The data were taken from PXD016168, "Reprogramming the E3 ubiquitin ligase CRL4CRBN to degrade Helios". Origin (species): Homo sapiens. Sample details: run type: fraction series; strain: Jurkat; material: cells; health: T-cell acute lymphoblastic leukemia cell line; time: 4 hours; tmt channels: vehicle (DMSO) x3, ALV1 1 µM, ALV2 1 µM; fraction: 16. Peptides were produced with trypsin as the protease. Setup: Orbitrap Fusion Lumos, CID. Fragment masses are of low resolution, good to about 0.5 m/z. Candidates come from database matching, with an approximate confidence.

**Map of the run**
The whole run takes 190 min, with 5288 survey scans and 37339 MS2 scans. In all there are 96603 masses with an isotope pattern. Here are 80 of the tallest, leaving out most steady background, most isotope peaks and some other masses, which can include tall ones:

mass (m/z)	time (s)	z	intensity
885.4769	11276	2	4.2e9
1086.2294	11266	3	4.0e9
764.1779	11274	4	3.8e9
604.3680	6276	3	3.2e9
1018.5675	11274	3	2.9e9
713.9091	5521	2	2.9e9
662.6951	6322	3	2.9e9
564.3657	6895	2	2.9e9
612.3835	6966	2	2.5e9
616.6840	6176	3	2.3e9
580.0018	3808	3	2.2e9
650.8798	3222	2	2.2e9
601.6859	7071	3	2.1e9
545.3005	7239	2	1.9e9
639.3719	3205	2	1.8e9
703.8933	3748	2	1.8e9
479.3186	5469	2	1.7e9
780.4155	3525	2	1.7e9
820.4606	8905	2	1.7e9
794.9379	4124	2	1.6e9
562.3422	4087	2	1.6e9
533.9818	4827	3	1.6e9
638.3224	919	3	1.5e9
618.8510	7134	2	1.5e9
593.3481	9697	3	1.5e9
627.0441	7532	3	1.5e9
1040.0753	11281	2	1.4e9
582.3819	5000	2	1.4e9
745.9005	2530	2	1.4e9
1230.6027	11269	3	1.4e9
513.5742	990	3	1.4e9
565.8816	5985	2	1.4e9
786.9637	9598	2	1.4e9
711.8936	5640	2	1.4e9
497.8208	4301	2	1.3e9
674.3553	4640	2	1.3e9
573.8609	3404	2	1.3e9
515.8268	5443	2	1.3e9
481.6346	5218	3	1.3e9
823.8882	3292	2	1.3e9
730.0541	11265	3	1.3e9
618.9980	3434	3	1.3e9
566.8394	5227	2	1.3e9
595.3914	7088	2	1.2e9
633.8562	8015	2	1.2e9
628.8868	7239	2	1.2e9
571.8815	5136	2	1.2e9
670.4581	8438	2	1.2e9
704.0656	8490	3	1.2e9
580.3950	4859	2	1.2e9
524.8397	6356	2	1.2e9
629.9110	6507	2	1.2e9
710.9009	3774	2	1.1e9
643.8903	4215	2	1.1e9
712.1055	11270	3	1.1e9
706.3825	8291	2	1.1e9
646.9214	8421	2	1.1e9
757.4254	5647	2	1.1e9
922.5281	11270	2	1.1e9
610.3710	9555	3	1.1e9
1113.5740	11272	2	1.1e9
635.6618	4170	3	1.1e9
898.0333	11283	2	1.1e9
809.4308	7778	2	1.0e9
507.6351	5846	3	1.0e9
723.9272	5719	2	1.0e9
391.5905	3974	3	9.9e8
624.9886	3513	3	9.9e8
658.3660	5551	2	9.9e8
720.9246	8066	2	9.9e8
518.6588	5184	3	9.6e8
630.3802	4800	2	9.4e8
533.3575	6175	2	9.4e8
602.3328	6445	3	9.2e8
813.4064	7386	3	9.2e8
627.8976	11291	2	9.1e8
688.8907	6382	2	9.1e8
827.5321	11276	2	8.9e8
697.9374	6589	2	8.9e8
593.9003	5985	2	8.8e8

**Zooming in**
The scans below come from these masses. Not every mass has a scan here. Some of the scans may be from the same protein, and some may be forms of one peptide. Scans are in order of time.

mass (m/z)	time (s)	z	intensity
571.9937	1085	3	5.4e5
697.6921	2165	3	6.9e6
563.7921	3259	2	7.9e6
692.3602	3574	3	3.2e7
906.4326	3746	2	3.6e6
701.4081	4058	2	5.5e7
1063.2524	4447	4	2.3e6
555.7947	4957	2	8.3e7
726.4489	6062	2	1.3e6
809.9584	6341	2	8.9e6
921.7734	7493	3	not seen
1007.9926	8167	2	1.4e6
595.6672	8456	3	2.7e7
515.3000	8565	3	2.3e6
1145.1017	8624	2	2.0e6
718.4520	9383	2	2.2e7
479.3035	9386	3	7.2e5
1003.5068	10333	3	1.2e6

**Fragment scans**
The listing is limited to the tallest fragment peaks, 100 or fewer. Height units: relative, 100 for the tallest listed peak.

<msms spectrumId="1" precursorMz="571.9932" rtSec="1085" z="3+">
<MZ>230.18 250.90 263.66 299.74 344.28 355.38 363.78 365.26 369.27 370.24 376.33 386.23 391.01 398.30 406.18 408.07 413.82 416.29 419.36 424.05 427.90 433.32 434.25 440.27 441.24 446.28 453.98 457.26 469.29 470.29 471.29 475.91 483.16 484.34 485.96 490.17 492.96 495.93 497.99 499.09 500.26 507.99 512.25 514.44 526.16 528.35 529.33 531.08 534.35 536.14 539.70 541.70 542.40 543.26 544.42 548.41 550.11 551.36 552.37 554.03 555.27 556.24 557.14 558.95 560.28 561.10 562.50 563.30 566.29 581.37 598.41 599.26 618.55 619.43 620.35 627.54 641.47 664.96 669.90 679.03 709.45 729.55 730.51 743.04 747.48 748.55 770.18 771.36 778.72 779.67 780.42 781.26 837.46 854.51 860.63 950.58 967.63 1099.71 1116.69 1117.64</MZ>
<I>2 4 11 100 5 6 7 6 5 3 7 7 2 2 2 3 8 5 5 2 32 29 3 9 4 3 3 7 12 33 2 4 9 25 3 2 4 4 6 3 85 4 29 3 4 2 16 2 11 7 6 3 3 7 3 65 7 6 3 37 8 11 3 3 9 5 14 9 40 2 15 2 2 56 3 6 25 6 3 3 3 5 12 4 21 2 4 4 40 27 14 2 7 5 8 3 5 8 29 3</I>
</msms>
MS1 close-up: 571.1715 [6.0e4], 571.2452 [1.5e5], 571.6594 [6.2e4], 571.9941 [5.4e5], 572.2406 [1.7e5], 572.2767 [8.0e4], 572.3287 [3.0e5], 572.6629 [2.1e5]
Identified fragments:
376.33,y(1) +K(tmt)
433.32,y(2) +G
562.50,y(3) +E
619.43,y(4) +G
747.48,y(5) +Q
860.63,y(6) +L
1116.69,y(8) +QQ
558.95,y(8)^2
664.96,y(10)^2 +PD
386.23,b(1) +(tmt)-R
598.41,b(3) +PD
299.74,b(3)^2
854.51,b(5) +QQ
427.90,b(5)^2
967.63,b(6) +L
484.34,b(6)^2
548.41,b(7)^2 +Q
641.47,b(9)^2 +GE
669.90,b(10)^2 +G
416.29,y(2)-NH3
581.37,b(3)-NH3
709.45,b(4)-NH3
566.29,precursor-H2O^3
434.25,y(2) M+1
599.26,b(3) M+1
620.35,y(4) M+1
748.55,y(5) M+1
1117.64,y(8) M+1
Match: (tmt)-RPDQQLQGEGK(tmt) (prob. 99%)

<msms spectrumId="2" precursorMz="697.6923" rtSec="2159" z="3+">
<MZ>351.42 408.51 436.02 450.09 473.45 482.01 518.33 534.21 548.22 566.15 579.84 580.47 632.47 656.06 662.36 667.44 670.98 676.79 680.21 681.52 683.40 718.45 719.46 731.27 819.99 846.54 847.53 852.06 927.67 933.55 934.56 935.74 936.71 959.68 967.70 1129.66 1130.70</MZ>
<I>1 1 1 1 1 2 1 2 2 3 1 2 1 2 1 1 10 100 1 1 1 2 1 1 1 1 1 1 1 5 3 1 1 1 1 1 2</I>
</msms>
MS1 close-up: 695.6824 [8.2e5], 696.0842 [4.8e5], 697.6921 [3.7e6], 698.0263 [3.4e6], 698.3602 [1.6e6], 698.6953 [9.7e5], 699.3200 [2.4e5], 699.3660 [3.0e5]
Identified fragments:
933.55,y(8)
482.01,b(5)^2
1130.70,a(7)
Match: (tmt)-RWENM(ox)PVSQSLQTNR (prob. 90%)

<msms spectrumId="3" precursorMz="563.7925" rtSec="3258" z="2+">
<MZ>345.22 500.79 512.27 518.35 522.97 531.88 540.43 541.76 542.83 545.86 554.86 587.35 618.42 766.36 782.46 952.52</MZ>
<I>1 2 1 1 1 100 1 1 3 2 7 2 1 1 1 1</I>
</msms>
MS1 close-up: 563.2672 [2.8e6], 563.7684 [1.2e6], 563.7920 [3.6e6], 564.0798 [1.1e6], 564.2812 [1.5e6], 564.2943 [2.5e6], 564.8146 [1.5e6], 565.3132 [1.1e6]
Identified fragments:
345.22,b(1) +(tmt)-D
587.35,b(3) +LE
952.52,b(6) +M(ox)FA
554.86,precursor-H2O^2
Match: (tmt)-DLEM(ox)FAR (prob. 90%)

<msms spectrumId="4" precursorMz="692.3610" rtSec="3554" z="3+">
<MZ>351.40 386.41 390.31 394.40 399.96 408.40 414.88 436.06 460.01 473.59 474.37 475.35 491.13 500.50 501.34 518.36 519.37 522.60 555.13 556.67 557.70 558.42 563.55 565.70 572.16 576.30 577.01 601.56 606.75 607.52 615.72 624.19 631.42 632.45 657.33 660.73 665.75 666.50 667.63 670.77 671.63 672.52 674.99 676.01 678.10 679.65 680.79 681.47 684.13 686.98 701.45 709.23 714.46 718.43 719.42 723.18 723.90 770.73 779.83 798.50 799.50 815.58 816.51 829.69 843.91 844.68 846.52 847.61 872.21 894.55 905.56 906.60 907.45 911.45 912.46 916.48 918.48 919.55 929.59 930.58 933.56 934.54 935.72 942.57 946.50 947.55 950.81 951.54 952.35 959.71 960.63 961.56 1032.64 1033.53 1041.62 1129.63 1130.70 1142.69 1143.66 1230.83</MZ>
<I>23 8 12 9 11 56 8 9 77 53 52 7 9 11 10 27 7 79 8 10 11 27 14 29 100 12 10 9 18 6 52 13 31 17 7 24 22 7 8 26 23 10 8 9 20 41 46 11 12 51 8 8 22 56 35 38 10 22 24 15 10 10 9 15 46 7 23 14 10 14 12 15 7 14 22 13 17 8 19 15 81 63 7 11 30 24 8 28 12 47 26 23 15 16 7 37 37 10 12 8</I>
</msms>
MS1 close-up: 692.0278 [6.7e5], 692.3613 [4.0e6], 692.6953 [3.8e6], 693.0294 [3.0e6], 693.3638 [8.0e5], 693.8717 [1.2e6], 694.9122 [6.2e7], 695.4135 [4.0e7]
Identified fragments:
390.31,y(3) +TNR
518.36,y(4) +Q
631.42,y(5) +L
718.43,y(6) +S
846.52,y(7) +Q
933.56,y(8) +S
1032.64,y(9) +V
1129.63,y(10) +P
386.41,b(1) +(tmt)-R
701.45,b(3) +WE
351.40,b(3)^2
408.40,b(4)^2 +N
946.50,b(5) +M
522.60,b(6)^2 +P
1142.69,b(7) +V
572.16,b(7)^2
615.72,b(8)^2 +S
679.65,b(9)^2 +Q
723.18,b(10)^2 +S
843.91,b(12)^2 +LQ
414.88,y(7)-H2O^2
798.50,b(4)-NH3
918.48,a(5)
519.37,y(4) M+1
632.45,y(5) M+1
799.50,b(4)-NH3 M+1
847.61,y(7) M+1
Match: (tmt)-RWENMPVSQSLQTNR (prob. 99%)

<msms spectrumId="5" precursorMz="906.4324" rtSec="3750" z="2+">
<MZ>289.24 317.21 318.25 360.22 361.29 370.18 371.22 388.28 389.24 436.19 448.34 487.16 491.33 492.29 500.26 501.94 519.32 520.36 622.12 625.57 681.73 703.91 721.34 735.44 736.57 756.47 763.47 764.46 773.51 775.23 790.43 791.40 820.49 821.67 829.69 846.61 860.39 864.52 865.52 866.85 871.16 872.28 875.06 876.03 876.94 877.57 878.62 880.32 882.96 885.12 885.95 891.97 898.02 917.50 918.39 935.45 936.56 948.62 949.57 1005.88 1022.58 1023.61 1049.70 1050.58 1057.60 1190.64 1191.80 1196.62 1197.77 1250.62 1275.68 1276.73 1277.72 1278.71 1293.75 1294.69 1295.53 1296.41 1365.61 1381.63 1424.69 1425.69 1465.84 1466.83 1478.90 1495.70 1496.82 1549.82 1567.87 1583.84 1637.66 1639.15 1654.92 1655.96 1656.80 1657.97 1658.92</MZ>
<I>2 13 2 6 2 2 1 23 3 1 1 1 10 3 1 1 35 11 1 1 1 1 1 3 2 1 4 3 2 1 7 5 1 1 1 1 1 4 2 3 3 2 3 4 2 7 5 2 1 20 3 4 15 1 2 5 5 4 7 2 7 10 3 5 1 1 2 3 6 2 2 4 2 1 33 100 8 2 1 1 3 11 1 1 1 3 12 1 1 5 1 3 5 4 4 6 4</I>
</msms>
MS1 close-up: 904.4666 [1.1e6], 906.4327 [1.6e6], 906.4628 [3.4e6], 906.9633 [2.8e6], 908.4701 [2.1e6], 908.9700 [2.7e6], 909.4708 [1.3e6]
Identified fragments: none
Match: unidentified

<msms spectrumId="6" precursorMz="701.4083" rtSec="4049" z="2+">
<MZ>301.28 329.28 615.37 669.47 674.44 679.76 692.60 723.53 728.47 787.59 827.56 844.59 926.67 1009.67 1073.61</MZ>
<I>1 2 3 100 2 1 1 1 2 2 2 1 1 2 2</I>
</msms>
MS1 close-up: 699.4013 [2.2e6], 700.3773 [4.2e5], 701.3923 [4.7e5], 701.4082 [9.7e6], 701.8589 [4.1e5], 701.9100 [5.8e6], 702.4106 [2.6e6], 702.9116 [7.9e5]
Identified fragments:
615.37,y(6)
329.28,b(1) +(tmt)-V
674.44,b(4) +M(ox)VV
787.59,b(5) +L
844.59,b(6) +G
301.28,a(1)
Match: (tmt)-VM(ox)VVLGPQTGR (prob. 90%)

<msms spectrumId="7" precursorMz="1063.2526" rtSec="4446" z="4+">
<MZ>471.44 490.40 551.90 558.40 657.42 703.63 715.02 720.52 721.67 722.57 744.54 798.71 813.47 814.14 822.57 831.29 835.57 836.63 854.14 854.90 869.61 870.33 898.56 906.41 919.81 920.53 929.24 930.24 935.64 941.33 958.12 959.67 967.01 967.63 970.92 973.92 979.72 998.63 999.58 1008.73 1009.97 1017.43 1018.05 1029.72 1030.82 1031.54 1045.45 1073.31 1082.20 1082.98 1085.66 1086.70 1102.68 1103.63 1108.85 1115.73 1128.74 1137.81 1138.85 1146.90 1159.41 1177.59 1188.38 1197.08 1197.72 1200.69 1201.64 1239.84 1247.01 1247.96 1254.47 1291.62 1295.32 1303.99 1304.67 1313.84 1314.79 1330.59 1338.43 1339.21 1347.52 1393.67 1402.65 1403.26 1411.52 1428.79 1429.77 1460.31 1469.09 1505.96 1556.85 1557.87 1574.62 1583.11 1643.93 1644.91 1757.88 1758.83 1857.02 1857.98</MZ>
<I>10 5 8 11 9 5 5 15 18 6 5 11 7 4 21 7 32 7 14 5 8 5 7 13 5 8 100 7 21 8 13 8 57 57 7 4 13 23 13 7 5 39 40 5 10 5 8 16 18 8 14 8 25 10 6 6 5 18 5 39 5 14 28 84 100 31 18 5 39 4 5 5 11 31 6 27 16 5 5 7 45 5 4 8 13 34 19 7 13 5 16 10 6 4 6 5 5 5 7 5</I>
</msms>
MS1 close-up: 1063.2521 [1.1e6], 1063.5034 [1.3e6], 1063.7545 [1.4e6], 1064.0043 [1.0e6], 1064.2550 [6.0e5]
Identified fragments:
490.40,y(2) +NK(tmt)
720.52,y(4) +TE
1102.68,y(8)
551.90,y(8)^2
1239.84,y(9) +H
967.63,y(15)^2
1018.05,y(16)^2 +T
1146.90,y(18)^2 +EE
1197.72,y(19)^2 +T
1247.01,y(20)^2 +V
1303.99,y(21)^2 +N
1347.52,y(22)^2 +S
1469.09,y(24)^2 +DQ
471.44,b(2) +(tmt)-QI
558.40,b(3) +S
998.63,b(6) +YNY
1085.66,b(7) +S
1200.69,b(8) +D
1313.84,b(9) +L
657.42,b(9)^2
1428.79,b(10) +D
1556.85,b(11) +Q
1643.93,b(12) +S
822.57,b(12)^2
1757.88,b(13) +N
1857.02,b(14) +V
929.24,b(14)^2
979.72,b(15)^2 +T
1108.85,b(17)^2 +EE
1295.32,y(21)-H2O^2
1460.31,y(24)-H2O^2
835.57,y(5) or b(5)
1177.59,y(29)^3 or b(29)^3
999.58,b(6) M+1
1086.70,b(7) M+1
1103.63,y(8) M+1
1201.64,b(8) M+1
1314.79,b(9) M+1
1557.87,b(11) M+1
1644.91,b(12) M+1
1758.83,b(13) M+1
1857.98,b(14) M+1
Match: (tmt)-QISYNYSDLDQSNVTEETPEGEEH(ox)HPVADTENK(tmt) (prob. 55%) or (tmt)-QISYNYSDLDQSNVTEETPEGEEHH(ox)PVADTENK(tmt) (prob. 15%)
Positional isomers that this scan does not fully resolve.

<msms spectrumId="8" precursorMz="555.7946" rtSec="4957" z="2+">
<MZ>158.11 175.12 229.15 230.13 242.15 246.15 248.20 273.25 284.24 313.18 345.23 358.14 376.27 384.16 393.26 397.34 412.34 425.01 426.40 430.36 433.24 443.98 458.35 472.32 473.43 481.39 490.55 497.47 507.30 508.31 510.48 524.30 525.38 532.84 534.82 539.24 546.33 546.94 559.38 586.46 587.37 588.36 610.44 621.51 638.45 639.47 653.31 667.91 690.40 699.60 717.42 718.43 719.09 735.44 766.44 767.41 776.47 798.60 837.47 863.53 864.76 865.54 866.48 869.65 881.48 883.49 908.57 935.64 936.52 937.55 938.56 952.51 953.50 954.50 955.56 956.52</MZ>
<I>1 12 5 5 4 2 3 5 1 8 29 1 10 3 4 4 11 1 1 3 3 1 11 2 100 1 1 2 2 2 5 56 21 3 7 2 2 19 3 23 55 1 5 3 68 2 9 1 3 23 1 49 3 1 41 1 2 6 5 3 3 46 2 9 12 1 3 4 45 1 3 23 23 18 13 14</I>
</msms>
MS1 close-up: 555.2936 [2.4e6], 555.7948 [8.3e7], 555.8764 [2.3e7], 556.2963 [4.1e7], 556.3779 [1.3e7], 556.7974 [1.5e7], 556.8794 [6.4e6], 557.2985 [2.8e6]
Against scan 3, this peptide measures about 16.00 Da lighter. Recurring here: that scan's b(1) and b(3). Moved by the same mass: scan 3's b(6) to 936.52.
Identified fragments:
175.12,y(1) +R
393.26,y(3) +FA
524.30,y(4) +M
653.31,y(5) +E
766.44,y(6) +L
345.23,b(1) +(tmt)-D
458.35,b(2) +L
587.37,b(3) +E
718.43,b(4) +M
865.54,b(5) +F
936.52,b(6) +A
229.15,y(2)-NH3
376.27,y(3)-NH3
430.36,a(2)
559.38,a(3)
690.40,a(4)
837.47,a(5)
908.57,a(6)
546.94,precursor-H2O^2
525.38,y(4) M+1
588.36,b(3) M+1
767.41,y(6) M+1
866.48,b(5) M+1
937.55,b(6) M+1
Match: (tmt)-DLEMFAR (prob. 99%)

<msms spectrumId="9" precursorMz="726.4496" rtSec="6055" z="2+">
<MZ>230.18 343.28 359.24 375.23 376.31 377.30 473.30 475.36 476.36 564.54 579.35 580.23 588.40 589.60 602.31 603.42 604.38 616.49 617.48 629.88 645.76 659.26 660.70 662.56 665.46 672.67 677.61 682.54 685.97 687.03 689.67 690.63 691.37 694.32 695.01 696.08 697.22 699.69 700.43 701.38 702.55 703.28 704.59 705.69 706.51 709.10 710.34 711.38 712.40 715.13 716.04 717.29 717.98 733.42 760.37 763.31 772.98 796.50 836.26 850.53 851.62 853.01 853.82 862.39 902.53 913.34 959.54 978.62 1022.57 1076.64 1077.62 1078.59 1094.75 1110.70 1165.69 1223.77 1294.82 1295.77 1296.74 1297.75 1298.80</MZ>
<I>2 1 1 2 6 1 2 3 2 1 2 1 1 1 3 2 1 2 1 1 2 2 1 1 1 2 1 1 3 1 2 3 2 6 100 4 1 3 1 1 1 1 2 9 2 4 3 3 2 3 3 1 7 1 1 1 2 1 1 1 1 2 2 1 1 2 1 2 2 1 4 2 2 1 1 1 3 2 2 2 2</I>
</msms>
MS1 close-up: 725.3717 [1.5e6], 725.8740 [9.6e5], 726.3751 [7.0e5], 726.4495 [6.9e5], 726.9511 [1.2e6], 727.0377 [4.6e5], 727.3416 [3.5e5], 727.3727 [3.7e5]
Identified fragments:
376.31,y(1) +K(tmt)
475.36,y(2) +V
689.67,y(4) +TI
672.67,y(4)-NH3
377.30,y(1) M+1
Match: (tmt)-LSSVM(ox)TIVK(tmt) (prob. 90%)

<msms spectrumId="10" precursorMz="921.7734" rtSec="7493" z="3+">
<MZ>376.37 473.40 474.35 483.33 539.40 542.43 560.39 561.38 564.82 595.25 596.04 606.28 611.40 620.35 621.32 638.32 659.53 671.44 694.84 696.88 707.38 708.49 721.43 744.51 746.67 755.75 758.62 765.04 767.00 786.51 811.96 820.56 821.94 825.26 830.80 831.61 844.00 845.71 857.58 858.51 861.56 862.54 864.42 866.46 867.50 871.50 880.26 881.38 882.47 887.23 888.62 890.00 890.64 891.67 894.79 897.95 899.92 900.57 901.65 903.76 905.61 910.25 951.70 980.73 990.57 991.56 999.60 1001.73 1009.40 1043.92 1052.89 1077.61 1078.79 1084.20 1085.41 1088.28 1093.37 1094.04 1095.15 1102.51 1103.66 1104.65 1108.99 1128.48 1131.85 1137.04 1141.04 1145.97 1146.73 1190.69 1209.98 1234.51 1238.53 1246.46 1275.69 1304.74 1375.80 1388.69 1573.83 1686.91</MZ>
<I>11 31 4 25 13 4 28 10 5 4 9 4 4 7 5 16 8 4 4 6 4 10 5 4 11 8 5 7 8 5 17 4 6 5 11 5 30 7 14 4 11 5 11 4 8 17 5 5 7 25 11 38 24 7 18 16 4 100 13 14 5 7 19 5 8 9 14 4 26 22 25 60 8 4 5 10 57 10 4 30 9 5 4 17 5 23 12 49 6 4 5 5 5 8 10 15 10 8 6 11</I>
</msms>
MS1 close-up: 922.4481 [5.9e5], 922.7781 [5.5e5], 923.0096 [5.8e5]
Identified fragments:
483.33,y(4)
620.35,y(5) +H
707.38,y(6) +S
867.50,y(7) +C(cam)
1077.61,y(9) +PL
539.40,y(9)^2
1190.69,y(10) +L
596.04,y(10)^2
1304.74,y(11) +N
1375.80,y(12) +A
1145.97,y(19)^2
708.49,b(4)
871.50,b(5) +Y
999.60,b(6) +Q
1128.48,b(7) +E
1275.69,b(8) +M(ox)
638.32,b(8)^2
1388.69,b(9) +I
1573.83,b(11) +AN
1686.91,b(12) +L
844.00,b(12)^2
1141.04,b(17)^2
721.43,b(10)-H2O^2
1078.79,y(9) M+1
Match: (tmt)-DEFSYQEM(ox)IANLPLC(cam)SHPNPR (prob. 99%)

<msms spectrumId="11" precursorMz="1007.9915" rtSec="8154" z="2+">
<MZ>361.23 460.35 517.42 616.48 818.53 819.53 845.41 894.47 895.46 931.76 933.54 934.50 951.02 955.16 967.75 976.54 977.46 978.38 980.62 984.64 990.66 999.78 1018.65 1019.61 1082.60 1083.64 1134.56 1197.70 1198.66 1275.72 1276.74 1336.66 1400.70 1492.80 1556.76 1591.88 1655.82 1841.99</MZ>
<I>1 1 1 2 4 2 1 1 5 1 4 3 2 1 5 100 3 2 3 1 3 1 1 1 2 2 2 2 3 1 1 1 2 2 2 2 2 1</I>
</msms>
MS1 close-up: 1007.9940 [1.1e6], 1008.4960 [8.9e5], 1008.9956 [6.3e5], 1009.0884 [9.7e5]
Identified fragments:
1197.70,y(10)
460.35,b(2) +(tmt)-MV
517.42,b(3) +G
616.48,b(4) +V
818.53,b(6) +SD
933.54,b(7) +D
1275.72,b(10) +VNE
1492.80,b(12)-NH3
819.53,b(6) M+1
934.50,b(7) M+1
Match: (tmt)-MVGVSDDVNEYAM(ox)ALR (prob. 90%)

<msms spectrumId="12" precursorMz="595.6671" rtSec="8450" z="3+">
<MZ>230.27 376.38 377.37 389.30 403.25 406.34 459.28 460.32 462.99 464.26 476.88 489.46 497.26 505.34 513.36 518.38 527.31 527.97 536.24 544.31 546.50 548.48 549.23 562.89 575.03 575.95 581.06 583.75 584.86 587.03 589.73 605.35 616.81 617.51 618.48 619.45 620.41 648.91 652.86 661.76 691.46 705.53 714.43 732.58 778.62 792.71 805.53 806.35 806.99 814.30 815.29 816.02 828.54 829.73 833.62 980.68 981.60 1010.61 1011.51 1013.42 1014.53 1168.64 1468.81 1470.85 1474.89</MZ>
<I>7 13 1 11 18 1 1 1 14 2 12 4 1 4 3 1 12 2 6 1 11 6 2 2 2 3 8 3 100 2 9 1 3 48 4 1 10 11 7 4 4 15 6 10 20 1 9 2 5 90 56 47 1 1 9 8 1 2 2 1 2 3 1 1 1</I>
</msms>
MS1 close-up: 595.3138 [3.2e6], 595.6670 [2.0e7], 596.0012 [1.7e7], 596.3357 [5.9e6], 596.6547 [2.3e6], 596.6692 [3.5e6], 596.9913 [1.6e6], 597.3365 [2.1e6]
Identified fragments:
376.38,y(1) +K(tmt)
489.46,y(2) +I
1468.81,y(10)
527.97,b(7)^2
648.91,b(9)^2 +EI
705.53,b(10)^2 +I
714.43,y(4)-NH3
549.23,a(3)
589.73,precursor-H2O^3
377.37,y(1) M+1
Match: (tmt)-SIM(ox)DNFTEIIK(tmt) (prob. 55%) or (tmt)-FQNLC(cam)K(tmt)FDVR (prob. 15%)
More than one peptide fits the precursor and some of the fragments.

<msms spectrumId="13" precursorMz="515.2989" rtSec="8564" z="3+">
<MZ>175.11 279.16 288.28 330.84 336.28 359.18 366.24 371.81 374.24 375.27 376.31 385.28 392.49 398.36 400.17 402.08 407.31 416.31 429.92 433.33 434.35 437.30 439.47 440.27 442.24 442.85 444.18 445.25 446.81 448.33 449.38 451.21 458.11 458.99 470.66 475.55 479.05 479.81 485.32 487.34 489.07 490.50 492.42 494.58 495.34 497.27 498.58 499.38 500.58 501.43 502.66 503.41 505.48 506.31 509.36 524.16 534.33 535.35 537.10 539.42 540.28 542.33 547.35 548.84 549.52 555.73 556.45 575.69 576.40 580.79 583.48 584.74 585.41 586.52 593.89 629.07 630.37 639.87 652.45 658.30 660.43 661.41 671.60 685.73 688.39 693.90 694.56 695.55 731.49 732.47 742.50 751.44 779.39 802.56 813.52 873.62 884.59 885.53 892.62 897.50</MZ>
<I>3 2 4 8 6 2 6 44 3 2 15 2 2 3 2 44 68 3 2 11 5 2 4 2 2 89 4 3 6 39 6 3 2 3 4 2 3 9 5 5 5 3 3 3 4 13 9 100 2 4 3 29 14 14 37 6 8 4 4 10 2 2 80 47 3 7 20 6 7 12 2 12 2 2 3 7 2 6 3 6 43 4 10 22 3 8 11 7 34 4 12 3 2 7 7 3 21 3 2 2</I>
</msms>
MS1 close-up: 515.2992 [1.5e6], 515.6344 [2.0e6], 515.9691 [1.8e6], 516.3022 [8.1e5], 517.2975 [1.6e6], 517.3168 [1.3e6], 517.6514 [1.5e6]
Identified fragments:
175.11,y(1) +R
288.28,y(2) +L
448.33,y(3) +C(cam)
547.35,y(4) +V
660.43,y(5) +I
731.49,y(6) +A
366.24,y(6)^2
802.56,y(7) +A
402.08,y(7)^2
873.62,y(8) +A
437.30,y(8)^2
671.60,b(4)
742.50,b(5) +A
371.81,b(5)^2
813.52,b(6) +A
407.31,b(6)^2
884.59,b(7) +A
442.85,b(7)^2
499.38,b(8)^2 +I
548.84,b(9)^2 +V
685.73,b(11)^2 +C(cam)L
509.36,precursor-H2O^3
449.38,y(3) M+1
661.41,y(5) M+1
732.47,y(6) M+1
885.53,b(7) M+1
Match: (tmt)-LAEQAAAIVC(cam)LR (prob. 99%)

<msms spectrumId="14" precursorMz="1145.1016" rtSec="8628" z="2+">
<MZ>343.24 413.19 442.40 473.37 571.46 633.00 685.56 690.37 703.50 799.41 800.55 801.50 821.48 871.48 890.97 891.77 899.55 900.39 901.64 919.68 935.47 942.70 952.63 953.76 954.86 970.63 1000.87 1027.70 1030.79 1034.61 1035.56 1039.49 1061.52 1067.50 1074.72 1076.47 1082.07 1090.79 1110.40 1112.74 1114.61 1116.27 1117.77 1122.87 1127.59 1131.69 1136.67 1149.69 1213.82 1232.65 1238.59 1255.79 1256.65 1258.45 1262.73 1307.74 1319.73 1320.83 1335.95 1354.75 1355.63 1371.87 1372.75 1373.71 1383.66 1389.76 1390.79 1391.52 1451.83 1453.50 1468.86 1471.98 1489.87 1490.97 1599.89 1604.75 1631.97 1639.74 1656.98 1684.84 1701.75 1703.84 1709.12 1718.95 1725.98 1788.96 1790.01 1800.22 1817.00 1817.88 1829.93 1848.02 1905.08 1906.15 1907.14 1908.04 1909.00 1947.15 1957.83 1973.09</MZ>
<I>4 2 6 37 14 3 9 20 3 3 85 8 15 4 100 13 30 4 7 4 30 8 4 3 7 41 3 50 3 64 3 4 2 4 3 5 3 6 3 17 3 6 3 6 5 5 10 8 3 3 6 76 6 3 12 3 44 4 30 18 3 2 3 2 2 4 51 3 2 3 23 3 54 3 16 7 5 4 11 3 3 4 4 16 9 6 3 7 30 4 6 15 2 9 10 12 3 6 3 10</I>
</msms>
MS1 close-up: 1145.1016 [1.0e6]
Identified fragments:
473.37,y(2) +PK(tmt)
690.37,y(4) +GC(cam)
821.48,y(5) +M
935.47,y(6) +N
1034.61,y(7) +V
1149.69,y(8) +D
1262.73,y(9) +I
1319.73,y(10) +G
1390.79,y(11) +A
1489.87,y(12) +V
1718.95,y(14) +ND
1848.02,y(15) +E
1947.15,y(16) +V
343.24,b(1) +(tmt)-L
442.40,b(2) +V
571.46,b(3) +E
685.56,b(4) +N
800.55,b(5) +D
899.55,b(6) +V
970.63,b(7) +A
1027.70,b(8) +G
1255.79,b(10) +ID
1354.75,b(11) +V
1468.86,b(12) +N
1599.89,b(13) +M
1656.98,b(14) +G
1817.00,b(15) +C(cam)
1131.69,y(8)-H2O
1372.75,y(11)-H2O
1829.93,y(15)-H2O
952.63,b(7)-H2O
1122.87,b(9)-H2O
1451.83,b(12)-NH3
942.70,a(7)
1112.74,a(9)
1788.96,a(15)
801.50,b(5) M+1
900.39,b(6) M+1
1035.56,y(7) M+1
1256.65,b(10) M+1
1320.83,y(10) M+1
1355.63,b(11) M+1
1490.97,y(12) M+1
1817.88,b(15) M+1
Match: (tmt)-LVENDVAGIDVNMGC(cam)PK(tmt) (prob. 99%)

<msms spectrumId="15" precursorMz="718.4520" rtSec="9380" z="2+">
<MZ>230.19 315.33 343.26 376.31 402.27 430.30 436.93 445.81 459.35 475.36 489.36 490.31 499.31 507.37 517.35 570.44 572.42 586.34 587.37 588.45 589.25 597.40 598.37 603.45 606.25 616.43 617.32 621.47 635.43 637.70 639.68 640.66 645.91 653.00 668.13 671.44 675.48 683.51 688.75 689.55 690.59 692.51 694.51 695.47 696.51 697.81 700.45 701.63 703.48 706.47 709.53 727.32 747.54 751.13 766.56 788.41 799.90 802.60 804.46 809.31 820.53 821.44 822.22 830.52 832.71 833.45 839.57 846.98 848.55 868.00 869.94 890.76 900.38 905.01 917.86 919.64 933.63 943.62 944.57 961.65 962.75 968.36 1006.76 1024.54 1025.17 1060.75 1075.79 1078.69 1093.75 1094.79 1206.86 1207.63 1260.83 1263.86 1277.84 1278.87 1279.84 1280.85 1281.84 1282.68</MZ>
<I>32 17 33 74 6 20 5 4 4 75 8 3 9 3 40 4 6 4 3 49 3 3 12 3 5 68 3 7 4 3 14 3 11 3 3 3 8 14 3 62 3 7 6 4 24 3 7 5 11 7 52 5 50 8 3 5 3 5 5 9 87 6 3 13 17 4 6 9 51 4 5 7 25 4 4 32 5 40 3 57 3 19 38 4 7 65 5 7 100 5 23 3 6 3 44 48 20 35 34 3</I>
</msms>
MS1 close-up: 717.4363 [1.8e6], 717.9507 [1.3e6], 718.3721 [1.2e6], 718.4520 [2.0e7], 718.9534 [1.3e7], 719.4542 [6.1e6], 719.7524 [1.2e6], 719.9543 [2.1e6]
Compared with scan 9, this peptide measures about 16.00 Da lighter. Recurring here: that scan's y(1), y(2) and y(4).
Identified fragments:
376.31,y(1) +K(tmt)
475.36,y(2) +V
588.45,y(3) +I
689.55,y(4) +T
820.53,y(5) +M
919.64,y(6) +V
1006.76,y(7) +S
1093.75,y(8) +S
343.26,b(1) +(tmt)-L
430.30,b(2) +S
517.35,b(3) +S
616.43,b(4) +V
747.54,b(5) +M
848.55,b(6) +T
961.65,b(7) +I
1060.75,b(8) +V
570.44,y(3)-H2O
671.44,y(4)-H2O
802.60,y(5)-H2O
1075.79,y(8)-H2O
499.31,b(3)-H2O
598.37,b(4)-H2O
830.52,b(6)-H2O
943.62,b(7)-H2O
315.33,a(1)
489.36,a(3)
933.63,a(7)
709.53,precursor-H2O^2
617.32,b(4) M+1
690.59,y(4) M+1
821.44,y(5) M+1
944.57,b(7)-H2O M+1
962.75,b(7) M+1
1094.79,y(8) M+1
Match: (tmt)-LSSVMTIVK(tmt) (prob. 99%)

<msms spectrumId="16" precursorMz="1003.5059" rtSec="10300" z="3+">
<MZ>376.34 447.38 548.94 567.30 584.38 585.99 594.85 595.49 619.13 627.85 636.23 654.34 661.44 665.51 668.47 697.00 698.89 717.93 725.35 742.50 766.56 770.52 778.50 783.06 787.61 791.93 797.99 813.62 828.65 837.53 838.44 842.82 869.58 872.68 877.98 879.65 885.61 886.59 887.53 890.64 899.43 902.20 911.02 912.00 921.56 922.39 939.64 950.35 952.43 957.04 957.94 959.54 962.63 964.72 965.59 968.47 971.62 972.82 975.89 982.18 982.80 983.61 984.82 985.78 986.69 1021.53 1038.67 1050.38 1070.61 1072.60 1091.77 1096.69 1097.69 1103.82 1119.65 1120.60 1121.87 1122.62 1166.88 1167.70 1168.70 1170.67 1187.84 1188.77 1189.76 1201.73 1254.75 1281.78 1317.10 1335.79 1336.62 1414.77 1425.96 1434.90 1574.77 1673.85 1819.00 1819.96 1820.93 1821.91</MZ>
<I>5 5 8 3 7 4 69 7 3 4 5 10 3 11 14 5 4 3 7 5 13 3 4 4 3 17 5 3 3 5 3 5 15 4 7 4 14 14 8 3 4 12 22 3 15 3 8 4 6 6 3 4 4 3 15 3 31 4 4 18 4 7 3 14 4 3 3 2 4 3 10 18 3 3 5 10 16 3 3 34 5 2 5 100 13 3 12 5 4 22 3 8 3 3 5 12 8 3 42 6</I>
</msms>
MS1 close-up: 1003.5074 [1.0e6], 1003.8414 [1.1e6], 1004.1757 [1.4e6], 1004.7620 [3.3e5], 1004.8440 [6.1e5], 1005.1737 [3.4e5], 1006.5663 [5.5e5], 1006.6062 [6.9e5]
Identified fragments:
376.34,y(1) +K(tmt)
447.38,y(2) +A
665.51,y(4) +AF
766.56,y(5) +T
879.65,y(6) +L
1091.77,y(8) +PD
1188.77,y(9) +P
594.85,y(9)^2
1335.79,y(10) +M(ox)
668.47,y(10)^2
1434.90,y(11) +V
717.93,y(11)^2
797.99,y(12)^2 +C(cam)
877.98,y(13)^2 +C(cam)
921.56,y(14)^2 +S
957.04,y(15)^2 +A
1070.61,y(17)^2 +NL
770.52,b(5)
869.58,b(6) +V
983.61,b(7) +N
1096.69,b(8) +L
548.94,b(8)^2
1167.70,b(9) +A
1254.75,b(10) +S
1414.77,b(11) +C(cam)
1574.77,b(12) +C(cam)
1673.85,b(13) +V
837.53,b(13)^2
1820.93,b(14) +M(ox)
911.02,b(14)^2
959.54,b(15)^2 +P
1121.87,b(18)^2 +PDL
1281.78,b(21)^2 +TAF
965.59,b(7)-H2O
902.20,b(14)-H2O^2
742.50,a(5)
1097.69,b(8) M+1
1168.70,b(9) M+1
1189.76,y(9) M+1
1336.62,y(10) M+1
1821.91,b(14) M+1
Match: (tmt)-PNSNQVNLASC(cam)C(cam)VM(ox)PPDLTAFAK(tmt) (prob. 99%)

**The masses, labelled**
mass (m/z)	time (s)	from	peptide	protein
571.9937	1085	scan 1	(tmt)-RPDQQLQGEGK(tmt)	SERBP1
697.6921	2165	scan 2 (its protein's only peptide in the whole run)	(tmt)-RWENM(ox)PVSQSLQTNR	VPS36 (rests on one peptide)
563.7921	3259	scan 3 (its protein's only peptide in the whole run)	(tmt)-DLEM(ox)FAR	CENPS (rests on one peptide)
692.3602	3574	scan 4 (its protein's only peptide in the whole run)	(tmt)-RWENMPVSQSLQTNR	VPS36 (rests on one peptide)
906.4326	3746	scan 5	unknown	-
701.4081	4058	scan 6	(tmt)-VM(ox)VVLGPQTGR	GPKOW
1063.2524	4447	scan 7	(tmt)-QISYNYSDLDQSNVTEETPEGEEH(ox)HPVADTENK(tmt) (uncertain)	SERBP1, if the peptide is right
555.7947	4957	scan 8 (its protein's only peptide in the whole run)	(tmt)-DLEMFAR	CENPS (rests on one peptide)
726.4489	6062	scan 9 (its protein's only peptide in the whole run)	(tmt)-LSSVM(ox)TIVK(tmt)	MRM3 (rests on one peptide)
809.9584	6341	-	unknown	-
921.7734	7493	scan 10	(tmt)-DEFSYQEM(ox)IANLPLC(cam)SHPNPR	SRM
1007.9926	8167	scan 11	(tmt)-MVGVSDDVNEYAM(ox)ALR	RNF123
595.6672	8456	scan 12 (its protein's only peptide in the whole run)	(tmt)-SIM(ox)DNFTEIIK(tmt) (uncertain)	MED22, if the peptide is right (rests on one peptide)
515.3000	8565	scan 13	(tmt)-LAEQAAAIVC(cam)LR	DUS2
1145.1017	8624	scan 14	(tmt)-LVENDVAGIDVNMGC(cam)PK(tmt)	DUS2
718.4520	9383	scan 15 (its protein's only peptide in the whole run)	(tmt)-LSSVMTIVK(tmt)	MRM3 (rests on one peptide)
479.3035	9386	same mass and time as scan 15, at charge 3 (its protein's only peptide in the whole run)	(tmt)-LSSVMTIVK(tmt)	MRM3 (rests on one peptide)
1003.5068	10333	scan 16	(tmt)-PNSNQVNLASC(cam)C(cam)VM(ox)PPDLTAFAK(tmt)	GCLM

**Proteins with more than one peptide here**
- Scans 13 and 14: 2 peptides of tRNA-dihydrouridine(20) synthase [NAD(P)+]-like (DUS2, Q9NX74). These scans cover residues 102-118 and 421-432 of its 493 residues.